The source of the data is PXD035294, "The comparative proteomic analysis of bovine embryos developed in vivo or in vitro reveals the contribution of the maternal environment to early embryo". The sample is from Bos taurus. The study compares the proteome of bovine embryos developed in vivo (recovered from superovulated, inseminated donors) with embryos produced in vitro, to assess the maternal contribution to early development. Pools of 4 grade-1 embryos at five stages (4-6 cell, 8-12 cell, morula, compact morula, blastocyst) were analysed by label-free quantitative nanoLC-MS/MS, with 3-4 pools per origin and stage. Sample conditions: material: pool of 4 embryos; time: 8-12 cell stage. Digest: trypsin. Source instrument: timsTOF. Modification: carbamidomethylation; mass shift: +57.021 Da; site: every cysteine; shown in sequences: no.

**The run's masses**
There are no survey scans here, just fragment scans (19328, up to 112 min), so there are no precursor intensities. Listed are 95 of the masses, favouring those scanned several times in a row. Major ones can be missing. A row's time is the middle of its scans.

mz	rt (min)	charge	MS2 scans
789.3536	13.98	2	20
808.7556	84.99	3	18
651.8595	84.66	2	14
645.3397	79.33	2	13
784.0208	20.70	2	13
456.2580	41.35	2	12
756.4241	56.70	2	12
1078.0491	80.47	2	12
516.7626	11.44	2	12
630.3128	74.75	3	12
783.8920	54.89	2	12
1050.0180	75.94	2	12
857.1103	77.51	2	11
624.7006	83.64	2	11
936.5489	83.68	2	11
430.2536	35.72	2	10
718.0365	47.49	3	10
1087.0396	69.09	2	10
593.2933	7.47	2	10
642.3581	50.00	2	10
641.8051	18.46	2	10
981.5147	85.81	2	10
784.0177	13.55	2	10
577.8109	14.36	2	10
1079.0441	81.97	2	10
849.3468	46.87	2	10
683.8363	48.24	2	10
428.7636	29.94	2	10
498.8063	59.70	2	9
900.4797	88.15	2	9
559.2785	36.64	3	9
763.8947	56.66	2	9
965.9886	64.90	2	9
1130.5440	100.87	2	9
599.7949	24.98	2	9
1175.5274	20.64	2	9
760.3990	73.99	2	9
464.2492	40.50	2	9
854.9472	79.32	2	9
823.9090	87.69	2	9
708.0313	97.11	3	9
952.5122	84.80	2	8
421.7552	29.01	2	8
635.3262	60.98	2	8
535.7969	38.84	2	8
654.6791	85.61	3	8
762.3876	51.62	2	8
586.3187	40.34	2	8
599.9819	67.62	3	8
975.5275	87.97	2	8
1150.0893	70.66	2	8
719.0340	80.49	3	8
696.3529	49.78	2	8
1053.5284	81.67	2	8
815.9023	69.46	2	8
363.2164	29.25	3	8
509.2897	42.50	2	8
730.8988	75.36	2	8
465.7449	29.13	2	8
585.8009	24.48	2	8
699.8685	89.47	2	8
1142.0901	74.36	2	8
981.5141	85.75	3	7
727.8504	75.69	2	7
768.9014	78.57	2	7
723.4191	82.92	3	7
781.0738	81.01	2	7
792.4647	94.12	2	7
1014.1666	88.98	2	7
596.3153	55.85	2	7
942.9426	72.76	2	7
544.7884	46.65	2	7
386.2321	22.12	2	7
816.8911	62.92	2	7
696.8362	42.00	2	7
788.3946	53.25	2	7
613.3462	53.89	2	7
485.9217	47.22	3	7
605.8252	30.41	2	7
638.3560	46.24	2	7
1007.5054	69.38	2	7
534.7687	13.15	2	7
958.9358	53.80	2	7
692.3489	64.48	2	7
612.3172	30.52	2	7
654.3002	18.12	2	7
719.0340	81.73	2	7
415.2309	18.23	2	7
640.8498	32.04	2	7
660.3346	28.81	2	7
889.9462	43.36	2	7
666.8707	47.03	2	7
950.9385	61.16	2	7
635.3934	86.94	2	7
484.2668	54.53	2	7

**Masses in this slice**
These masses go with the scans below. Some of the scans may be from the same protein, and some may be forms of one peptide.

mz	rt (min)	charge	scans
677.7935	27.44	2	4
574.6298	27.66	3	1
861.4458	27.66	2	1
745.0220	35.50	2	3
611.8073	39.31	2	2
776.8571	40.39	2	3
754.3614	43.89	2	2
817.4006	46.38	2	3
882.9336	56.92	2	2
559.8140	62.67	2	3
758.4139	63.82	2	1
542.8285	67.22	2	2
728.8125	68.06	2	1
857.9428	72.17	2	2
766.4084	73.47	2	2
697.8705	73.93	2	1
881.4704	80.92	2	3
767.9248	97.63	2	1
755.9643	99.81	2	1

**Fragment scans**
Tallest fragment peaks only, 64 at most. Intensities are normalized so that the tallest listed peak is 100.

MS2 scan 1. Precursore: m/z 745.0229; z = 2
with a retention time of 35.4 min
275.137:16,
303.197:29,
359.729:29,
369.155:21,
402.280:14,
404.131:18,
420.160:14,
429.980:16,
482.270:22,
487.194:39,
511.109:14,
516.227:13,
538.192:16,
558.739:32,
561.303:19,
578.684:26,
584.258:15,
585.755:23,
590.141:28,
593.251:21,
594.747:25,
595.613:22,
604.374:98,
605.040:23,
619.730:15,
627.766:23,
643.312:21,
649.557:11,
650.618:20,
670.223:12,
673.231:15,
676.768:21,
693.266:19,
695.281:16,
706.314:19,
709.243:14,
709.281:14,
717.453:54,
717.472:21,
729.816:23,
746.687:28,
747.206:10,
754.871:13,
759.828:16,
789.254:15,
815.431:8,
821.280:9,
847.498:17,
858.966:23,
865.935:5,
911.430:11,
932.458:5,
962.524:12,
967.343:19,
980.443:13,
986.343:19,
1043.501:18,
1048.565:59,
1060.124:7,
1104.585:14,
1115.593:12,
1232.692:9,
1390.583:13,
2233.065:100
Fragment annotation: nothing assigned
Call: unidentified

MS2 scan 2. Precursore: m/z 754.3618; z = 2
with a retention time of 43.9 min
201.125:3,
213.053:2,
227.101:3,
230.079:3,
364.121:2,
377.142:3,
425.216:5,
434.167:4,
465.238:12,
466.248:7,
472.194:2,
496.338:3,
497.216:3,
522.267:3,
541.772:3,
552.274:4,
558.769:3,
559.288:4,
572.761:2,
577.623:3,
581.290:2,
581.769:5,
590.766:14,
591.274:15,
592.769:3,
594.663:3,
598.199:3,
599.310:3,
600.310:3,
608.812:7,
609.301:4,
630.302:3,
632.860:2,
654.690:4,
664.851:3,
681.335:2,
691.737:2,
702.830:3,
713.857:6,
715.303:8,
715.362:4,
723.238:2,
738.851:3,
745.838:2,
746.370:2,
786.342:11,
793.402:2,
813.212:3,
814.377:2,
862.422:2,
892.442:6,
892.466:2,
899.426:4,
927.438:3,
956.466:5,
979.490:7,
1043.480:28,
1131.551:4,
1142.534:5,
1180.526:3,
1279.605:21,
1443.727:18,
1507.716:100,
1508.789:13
Fragment annotation:
715.303  y5
786.342  y6
899.426  y7
1043.480  y9
1180.526  y10
590.766  y10^2+
1279.605  y11
465.238  b4
552.274  b5
609.301  b6
793.402  b8
956.466  b9
434.167  y3-NH3
892.442  y8-CH4SO
558.769  y10-CH4SO^2+
581.769  y10-H2O^2+
591.274  b6-H2O
201.125  a2
745.838  p-NH3^2+
1507.716  p
Call: DIVHSGLAYTM(ox)ER (confident)

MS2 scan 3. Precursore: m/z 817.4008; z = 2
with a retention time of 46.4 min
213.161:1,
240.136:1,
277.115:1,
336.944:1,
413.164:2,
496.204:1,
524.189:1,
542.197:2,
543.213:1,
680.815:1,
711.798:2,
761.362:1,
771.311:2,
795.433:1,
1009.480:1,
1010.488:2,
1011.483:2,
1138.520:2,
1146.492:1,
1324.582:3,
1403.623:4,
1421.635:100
Fragment annotation:
1009.480  y8
1138.520  y9
1324.582  y11
1421.635  y12
213.161  b2
1403.623  y12-H2O
277.115  int. FE
413.164  int. PGEE
1010.488  y8 M+1
1011.483  y8 M+2
Call: LVPGEEEQTFEVEK (probable)

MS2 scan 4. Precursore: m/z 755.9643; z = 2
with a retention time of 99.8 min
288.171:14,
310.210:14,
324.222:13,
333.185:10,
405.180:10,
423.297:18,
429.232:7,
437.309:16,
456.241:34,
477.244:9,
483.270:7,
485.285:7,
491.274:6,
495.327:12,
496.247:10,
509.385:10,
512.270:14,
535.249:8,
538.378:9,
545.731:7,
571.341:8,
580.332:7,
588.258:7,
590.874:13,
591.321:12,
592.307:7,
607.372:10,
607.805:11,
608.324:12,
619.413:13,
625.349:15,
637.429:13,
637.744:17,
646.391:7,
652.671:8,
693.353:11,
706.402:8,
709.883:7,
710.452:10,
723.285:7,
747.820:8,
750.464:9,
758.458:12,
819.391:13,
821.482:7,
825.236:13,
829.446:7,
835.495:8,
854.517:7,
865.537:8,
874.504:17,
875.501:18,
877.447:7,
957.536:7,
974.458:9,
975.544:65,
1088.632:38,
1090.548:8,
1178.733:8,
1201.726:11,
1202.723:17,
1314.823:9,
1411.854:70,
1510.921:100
Fragment annotation:
646.391  y5
874.504  y7
975.544  y8
1088.632  y9
1201.726  y10
1314.823  y11
1411.854  y12
310.210  b3
423.297  b4
637.429  b6
865.537  b8
1178.733  b11
957.536  y8-H2O
619.413  b6-H2O
1510.921  p
429.232  int. DLSL
437.309  int. PLLL
875.501  y7 M+1
Call: VPLLLTDLSLLWK (confident)

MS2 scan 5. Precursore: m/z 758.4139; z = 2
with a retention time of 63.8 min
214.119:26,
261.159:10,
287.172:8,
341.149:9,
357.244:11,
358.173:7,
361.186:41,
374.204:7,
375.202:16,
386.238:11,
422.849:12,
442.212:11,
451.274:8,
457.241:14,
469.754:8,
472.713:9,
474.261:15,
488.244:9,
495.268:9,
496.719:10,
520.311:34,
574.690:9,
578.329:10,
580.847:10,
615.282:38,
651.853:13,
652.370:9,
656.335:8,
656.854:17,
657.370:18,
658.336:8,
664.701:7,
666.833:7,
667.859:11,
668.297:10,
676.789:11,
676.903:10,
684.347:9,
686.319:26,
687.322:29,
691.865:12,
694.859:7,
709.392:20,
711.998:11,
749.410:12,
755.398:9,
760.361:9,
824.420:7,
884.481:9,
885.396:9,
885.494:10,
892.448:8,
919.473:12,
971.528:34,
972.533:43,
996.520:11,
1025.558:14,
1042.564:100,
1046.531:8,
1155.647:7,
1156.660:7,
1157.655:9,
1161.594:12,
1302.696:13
Fragment annotation:
357.244  y3
520.311  y4
657.370  y5
971.528  y8
1042.564  y9
1155.647  y10
578.329  y10^2+
651.853  y11^2+
214.119  b2
361.186  b3
996.520  b9
457.241  b4-NH3
749.410  p-H2O^2+
374.204  int. YPL
375.202  int. NFL
1156.660  y10 M+1
1157.655  y10 M+2
Call: VNFLASNLHYPLK (confident)

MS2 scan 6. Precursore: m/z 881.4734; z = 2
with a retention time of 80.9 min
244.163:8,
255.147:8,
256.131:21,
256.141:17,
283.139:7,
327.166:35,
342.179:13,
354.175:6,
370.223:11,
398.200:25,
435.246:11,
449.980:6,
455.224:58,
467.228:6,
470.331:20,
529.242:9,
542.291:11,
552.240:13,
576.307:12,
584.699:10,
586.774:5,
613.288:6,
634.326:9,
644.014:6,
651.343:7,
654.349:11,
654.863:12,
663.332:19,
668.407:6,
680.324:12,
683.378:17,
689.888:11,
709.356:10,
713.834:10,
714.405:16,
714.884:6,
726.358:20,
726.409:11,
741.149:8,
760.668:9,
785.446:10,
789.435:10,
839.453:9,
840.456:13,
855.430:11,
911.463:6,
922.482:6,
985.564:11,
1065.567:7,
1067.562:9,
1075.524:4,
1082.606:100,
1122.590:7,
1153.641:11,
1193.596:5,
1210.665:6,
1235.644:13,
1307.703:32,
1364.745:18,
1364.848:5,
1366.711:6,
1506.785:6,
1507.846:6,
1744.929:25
Fragment annotation:
244.163  y2
470.331  y4
714.405  y6
785.446  y7
985.564  y9
1082.606  y10
1153.641  y11
1210.665  y12
1307.703  y13
1364.745  y14
789.435  y17^2+
256.131  b3
327.166  b4
398.200  b5
455.224  b6
680.324  b9
855.430  y8-NH3
1065.567  y10-NH3
283.139  int. AGPG
Call: (ac)-AAAAAGPGAPLSADELLPK (confident)

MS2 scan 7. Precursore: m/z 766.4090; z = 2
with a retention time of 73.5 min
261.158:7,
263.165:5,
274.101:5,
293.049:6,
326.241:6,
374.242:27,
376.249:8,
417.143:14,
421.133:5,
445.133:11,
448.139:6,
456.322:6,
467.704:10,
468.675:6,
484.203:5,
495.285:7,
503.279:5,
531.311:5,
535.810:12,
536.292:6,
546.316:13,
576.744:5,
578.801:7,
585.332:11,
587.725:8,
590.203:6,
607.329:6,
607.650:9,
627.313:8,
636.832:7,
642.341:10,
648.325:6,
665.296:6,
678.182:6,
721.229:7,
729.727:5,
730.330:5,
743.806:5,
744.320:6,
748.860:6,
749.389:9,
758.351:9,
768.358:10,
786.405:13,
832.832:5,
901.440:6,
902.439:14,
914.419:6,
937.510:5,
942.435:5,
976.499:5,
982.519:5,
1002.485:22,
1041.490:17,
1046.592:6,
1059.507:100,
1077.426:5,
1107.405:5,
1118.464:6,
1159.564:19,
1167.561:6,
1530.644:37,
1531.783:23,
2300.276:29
Fragment annotation:
585.332  y5
786.405  y7
901.440  y8
1002.485  y9
1059.507  y10
261.158  b2
374.242  b3
1041.490  y10-H2O
274.101  int. GTD
Call: LFLVGTDSNPLEAR (confident)

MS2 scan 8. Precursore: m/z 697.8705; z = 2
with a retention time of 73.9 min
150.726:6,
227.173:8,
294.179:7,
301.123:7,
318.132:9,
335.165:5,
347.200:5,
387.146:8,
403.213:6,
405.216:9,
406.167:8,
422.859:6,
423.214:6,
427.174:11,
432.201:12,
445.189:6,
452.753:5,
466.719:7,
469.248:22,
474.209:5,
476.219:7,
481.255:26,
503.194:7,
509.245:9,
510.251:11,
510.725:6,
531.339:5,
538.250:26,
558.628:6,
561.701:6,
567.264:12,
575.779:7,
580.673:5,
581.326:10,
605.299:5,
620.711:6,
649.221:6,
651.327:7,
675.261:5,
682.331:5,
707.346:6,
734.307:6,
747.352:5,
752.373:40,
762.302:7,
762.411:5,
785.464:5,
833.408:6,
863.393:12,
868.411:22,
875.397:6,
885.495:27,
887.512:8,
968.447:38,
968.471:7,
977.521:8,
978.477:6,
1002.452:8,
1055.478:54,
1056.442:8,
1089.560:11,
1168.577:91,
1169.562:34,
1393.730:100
Fragment annotation:
294.179  y2
423.214  y3
538.250  y4
651.327  y5
752.373  y6
968.447  y8
1055.478  y9
1168.577  y10
227.173  b2
476.219  y8-NH3^2+
575.779  y10-H2O^2+
445.189  int. DTLD
Call: LILSTDTLDEFK (confident)

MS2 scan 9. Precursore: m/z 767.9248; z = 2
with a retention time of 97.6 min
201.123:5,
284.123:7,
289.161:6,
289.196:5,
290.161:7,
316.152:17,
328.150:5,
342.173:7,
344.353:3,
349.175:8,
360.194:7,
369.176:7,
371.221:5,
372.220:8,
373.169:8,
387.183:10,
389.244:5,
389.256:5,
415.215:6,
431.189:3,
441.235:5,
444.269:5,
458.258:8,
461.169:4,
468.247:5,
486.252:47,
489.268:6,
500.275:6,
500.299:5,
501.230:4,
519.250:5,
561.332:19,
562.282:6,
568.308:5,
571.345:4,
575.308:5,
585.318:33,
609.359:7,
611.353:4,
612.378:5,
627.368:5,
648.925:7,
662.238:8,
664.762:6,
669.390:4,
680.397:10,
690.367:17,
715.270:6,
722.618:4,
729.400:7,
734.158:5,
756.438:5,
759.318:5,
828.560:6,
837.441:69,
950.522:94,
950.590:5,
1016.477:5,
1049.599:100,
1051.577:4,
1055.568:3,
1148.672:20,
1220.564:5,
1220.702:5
Fragment annotation:
389.256  y3
561.332  y5
690.367  y6
837.441  y7
950.522  y8
1049.599  y9
1148.672  y10
316.152  b3
387.183  b4
486.252  b5
585.318  b6
372.220  y3-NH3
369.176  b4-H2O
468.247  b5-H2O
680.397  b7-H2O
458.258  a5
489.268  int. VLFE
Call: SDLAVVLFETATLR (confident)

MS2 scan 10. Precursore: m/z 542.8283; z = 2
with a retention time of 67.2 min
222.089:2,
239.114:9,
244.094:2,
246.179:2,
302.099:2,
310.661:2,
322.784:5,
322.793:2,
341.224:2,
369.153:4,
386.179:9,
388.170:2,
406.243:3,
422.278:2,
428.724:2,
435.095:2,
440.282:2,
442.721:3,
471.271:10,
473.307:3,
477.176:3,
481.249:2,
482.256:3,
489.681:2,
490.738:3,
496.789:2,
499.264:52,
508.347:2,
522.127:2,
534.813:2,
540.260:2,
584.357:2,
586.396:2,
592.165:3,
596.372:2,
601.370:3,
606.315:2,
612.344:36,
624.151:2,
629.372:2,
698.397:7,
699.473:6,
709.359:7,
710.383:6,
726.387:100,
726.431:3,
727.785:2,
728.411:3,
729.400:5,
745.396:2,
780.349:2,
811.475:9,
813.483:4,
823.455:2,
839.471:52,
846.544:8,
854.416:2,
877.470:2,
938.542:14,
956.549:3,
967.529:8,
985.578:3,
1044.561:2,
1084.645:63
Fragment annotation:
699.473  y5
846.544  y6
239.114  b2
386.179  b3
698.397  b5
811.475  b6
406.243  b6^2+
1084.645  p
Call: HTFRRIVR (probable)

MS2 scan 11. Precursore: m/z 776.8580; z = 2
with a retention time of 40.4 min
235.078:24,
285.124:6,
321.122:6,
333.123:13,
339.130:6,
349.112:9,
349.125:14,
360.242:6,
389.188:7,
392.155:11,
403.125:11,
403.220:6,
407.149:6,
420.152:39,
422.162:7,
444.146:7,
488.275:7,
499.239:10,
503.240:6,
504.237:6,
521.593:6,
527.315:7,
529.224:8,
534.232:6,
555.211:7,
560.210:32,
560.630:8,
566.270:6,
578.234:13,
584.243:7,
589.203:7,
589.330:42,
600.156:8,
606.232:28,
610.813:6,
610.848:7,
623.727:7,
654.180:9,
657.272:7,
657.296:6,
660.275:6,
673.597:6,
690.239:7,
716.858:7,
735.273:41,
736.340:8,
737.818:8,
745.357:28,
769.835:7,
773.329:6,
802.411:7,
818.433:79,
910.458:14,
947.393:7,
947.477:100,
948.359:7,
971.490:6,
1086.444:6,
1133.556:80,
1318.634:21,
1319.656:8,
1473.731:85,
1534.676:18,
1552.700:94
Fragment annotation:
589.330  y5
818.433  y7
947.477  y8
1133.556  y9
1318.634  y11
420.152  b4
606.232  b5
735.273  b6
403.125  b4-NH3
589.203  b5-NH3
321.122  a3
392.155  a4
578.234  a5
1552.700  p
333.123  int. M(ox)NA
Call: SM(ox)NAWETQTEALR (confident)

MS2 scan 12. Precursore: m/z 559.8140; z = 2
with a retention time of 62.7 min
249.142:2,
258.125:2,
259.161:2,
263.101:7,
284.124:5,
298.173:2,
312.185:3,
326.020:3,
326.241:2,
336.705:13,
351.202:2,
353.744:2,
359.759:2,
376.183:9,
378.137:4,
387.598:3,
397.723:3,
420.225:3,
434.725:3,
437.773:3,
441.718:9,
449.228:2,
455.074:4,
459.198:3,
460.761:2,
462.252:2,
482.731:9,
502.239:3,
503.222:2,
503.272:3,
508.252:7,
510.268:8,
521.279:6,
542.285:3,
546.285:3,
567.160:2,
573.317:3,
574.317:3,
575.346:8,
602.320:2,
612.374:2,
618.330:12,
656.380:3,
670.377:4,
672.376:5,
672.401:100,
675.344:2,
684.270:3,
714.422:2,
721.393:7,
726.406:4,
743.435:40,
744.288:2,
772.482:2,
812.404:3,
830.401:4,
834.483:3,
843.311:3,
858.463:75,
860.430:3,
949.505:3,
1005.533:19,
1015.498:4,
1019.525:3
Fragment annotation:
575.346  y5
672.401  y6
336.705  y6^2+
743.435  y7
858.463  y8
1005.533  y9
503.272  y9^2+
376.183  b3
726.406  y7-NH3
263.101  int. FD
284.124  int. DAP
298.173  int. PLS
Call: LFDAPLSISR (confident)

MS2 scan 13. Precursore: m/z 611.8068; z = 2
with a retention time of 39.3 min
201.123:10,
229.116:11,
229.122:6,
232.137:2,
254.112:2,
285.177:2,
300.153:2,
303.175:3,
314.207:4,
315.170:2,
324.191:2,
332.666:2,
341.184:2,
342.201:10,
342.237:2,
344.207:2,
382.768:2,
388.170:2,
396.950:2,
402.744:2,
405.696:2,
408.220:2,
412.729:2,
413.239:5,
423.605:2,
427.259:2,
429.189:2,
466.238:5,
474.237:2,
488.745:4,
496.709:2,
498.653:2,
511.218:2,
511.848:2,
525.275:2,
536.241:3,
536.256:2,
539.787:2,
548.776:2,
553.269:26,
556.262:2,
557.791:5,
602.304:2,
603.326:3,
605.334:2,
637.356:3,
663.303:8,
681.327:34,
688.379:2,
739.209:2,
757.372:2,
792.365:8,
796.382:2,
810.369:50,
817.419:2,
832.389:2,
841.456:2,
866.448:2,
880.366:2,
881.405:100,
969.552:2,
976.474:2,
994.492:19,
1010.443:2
Fragment annotation:
232.137  y2
303.175  y3
466.238  y4
553.269  y5
681.327  y6
810.369  y7
881.405  y8
994.492  y9
229.116  b2
342.201  b3
413.239  b4
757.372  b7
536.241  y5-NH3
792.365  y7-H2O
976.474  y9-H2O
488.745  y9-H2O^2+
324.191  b3-H2O
201.123  a2
314.207  a3
Call: DLLAEQSYAGR (confident)

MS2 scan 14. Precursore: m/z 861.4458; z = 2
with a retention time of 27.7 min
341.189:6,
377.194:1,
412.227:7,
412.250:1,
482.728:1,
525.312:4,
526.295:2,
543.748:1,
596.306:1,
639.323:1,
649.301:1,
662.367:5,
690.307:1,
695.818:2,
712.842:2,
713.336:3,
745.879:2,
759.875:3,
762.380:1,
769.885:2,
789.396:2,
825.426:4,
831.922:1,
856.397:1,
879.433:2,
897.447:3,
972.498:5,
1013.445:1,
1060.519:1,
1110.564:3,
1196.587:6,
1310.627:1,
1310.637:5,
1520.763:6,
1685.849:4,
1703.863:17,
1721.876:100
Fragment annotation:
341.189  y3
412.227  y4
525.312  y5
662.367  y6
825.426  y7
972.498  y8
1196.587  y10
1310.637  y11
712.842  y12^2+
412.250  b4
526.295  b5
897.447  b8
1060.519  b9
759.875  b13^2+
596.306  b6-NH3
879.433  b8-H2O
1721.876  p
Call: ALLNNSHFYHLAHGK (confident)

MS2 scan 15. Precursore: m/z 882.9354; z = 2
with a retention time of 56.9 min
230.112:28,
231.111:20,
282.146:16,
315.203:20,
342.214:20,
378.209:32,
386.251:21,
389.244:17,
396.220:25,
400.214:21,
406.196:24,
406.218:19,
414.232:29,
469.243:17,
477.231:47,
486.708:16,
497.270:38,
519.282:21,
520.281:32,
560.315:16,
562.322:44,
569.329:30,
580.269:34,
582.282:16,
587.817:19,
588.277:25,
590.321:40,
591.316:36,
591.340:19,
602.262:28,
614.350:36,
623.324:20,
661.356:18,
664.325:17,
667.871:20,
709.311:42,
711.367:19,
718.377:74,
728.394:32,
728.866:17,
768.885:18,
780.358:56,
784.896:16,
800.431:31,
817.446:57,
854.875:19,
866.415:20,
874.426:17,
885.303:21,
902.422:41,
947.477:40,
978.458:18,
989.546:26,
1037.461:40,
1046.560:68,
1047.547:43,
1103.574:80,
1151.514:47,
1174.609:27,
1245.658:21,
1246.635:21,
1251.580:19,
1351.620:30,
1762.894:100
Fragment annotation:
580.269  y5
709.311  y6
780.358  y7
1037.461  y9
1151.514  y10
1351.620  y12
230.112  b3
414.232  b5
614.350  b7
728.394  b8
396.220  b5-H2O
497.270  b6-H2O
711.367  b8-NH3
874.426  p-NH3^2+
Call: SAALATVNAWAEQTGM(ox)K (probable)
Looks chimeric with: IYELAAGGTAVGTGLNTR, charge 2, m/z 882.46; its peaks: b3 406.196, y5 560.315, b6 661.356, b7 718.377, y8 817.446, b10 947.477, y12 1103.574, y13 1174.609

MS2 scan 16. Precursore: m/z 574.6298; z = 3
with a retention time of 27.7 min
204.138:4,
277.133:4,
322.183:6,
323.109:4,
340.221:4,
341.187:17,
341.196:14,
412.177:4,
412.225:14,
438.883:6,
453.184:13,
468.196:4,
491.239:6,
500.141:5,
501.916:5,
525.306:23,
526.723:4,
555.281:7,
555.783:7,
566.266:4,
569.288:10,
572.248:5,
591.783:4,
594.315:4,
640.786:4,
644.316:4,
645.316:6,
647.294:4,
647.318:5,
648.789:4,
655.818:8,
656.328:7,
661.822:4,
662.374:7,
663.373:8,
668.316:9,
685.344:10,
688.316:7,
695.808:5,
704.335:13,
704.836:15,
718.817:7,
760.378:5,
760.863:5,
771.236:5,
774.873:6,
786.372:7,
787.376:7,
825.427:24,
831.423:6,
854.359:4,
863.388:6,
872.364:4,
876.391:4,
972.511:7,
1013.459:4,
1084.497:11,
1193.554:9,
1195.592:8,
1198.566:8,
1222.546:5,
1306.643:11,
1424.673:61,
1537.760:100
The same neutral mass as scan 14, at another charge and at about the same time. Shared peaks include that scan's y3, y4, y5, y6, y7 and y8.
Fragment annotation:
204.138  y2
341.196  y3
412.225  y4
525.306  y5
662.374  y6
825.427  y7
972.511  y8
555.281  y9^2+
655.818  y11^2+
1424.673  y12
1537.760  y13
704.335  y12-NH3^2+
760.378  y13-H2O^2+
760.863  y13-NH3^2+
647.318  b11-NH3^2+
322.183  int. HLA
453.184  int. NNSH
555.783  y9^2+ M+1
704.836  y12-NH3^2+ M+1
Call: ALLNNSHFYHLAHGK (confident)

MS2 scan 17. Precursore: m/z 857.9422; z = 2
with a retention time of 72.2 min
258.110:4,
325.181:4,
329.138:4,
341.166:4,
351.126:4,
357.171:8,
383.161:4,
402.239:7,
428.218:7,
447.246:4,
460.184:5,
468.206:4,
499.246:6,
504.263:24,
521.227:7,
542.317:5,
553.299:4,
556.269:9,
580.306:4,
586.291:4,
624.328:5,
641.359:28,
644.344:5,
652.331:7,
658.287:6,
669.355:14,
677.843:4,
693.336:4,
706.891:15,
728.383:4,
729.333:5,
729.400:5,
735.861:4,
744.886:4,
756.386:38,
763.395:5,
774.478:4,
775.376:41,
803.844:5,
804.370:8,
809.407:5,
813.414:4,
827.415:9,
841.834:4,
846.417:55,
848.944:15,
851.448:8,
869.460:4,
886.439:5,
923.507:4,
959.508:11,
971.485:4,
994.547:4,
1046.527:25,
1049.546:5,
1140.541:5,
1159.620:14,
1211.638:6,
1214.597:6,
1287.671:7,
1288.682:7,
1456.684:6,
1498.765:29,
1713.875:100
Fragment annotation:
504.263  y4
775.376  y7
846.417  y8
959.508  y9
1046.527  y10
1159.620  y11
580.306  y11^2+
1287.671  y12
644.344  y12^2+
357.171  b4
428.218  b5
556.269  b6
669.355  b7
756.386  b8
869.460  b9
1211.638  b13
735.861  y14-NH3^2+
652.331  b7-NH3
851.448  b9-H2O
641.359  a7
848.944  p-H2O^2+
1288.682  y12 M+1
Call: GLGEAQLSLAGDVDELK (confident)

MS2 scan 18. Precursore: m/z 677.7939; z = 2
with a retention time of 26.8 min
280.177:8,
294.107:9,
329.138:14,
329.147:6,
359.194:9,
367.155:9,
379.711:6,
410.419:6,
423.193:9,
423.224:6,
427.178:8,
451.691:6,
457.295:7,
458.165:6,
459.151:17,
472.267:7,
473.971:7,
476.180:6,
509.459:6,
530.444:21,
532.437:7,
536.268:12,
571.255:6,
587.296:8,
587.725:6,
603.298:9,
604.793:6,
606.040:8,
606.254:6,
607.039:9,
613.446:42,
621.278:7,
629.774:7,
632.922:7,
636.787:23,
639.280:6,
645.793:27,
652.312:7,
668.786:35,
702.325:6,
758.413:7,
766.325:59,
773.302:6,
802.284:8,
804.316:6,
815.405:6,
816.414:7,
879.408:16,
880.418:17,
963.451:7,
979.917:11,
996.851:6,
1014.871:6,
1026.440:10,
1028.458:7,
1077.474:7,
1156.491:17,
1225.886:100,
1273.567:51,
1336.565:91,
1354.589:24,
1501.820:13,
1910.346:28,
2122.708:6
Fragment annotation:
423.193  y3
536.268  y4
766.325  y6
879.408  y7
1026.440  y8
329.147  b3
476.180  b4
359.194  y3-CH4SO
702.325  y6-CH4SO
815.405  y7-CH4SO
458.165  b4-H2O
459.151  b4-NH3
571.255  b5-H2O
802.284  b7-NH3
645.793  p-CH4SO^2+
668.786  p-H2O^2+
880.418  y7 M+1
Call: QAEM(ox)LDDLM(ox)EK (confident)

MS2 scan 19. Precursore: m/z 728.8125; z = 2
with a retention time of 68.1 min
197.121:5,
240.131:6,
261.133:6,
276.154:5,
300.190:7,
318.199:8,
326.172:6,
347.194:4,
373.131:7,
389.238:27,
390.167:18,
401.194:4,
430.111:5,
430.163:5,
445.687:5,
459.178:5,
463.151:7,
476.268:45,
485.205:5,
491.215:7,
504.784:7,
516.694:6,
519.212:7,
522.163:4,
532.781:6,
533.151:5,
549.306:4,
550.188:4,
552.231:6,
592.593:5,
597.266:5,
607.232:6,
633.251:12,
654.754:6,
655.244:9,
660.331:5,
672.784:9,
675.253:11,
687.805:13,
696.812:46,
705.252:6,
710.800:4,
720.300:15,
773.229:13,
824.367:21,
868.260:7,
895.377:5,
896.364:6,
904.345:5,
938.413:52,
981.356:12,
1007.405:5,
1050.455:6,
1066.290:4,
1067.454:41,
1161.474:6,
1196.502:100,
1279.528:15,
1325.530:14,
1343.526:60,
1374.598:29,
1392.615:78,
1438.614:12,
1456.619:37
Fragment annotation:
389.238  y3
476.268  y4
824.367  y7
633.251  b6
981.356  b9
1196.502  b11
696.812  p-CH4SO^2+
720.300  p-NH3^2+
1456.619  p
Call: ESIDMGM(ox)NSSKIE (probable)

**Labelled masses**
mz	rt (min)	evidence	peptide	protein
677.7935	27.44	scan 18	QAEM(ox)LDDLM(ox)EK	AK2
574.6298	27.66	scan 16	ALLNNSHFYHLAHGK	DLD
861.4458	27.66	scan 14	ALLNNSHFYHLAHGK	DLD
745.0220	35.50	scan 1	not assigned	-
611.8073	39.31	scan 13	DLLAEQSYAGR	THEM6
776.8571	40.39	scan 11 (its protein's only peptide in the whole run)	SM(ox)NAWETQTEALR	ULBP13 (rests on one peptide)
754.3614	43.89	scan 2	DIVHSGLAYTM(ox)ER	GLUD1
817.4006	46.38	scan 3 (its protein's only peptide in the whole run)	LVPGEEEQTFEVEK	PLAT (rests on one peptide)
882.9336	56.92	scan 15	SAALATVNAWAEQTGM(ox)K	CKAP5
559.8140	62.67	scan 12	LFDAPLSISR	WASHC1
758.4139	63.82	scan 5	VNFLASNLHYPLK	VNN1
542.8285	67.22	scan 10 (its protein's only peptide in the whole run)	HTFRRIVR	ADORA2A (rests on one peptide)
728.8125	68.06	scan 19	ESIDMGM(ox)NSSKIE	FDX1
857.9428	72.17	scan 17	GLGEAQLSLAGDVDELK	CKAP4
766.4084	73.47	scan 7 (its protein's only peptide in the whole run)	LFLVGTDSNPLEAR	B3GNT3 (rests on one peptide)
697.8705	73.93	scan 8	LILSTDTLDEFK	UQCC2
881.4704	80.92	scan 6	(ac)-AAAAAGPGAPLSADELLPK	TOMM22
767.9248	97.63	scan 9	SDLAVVLFETATLR	HSP90B1
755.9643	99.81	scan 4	VPLLLTDLSLLWK	TRAPPC8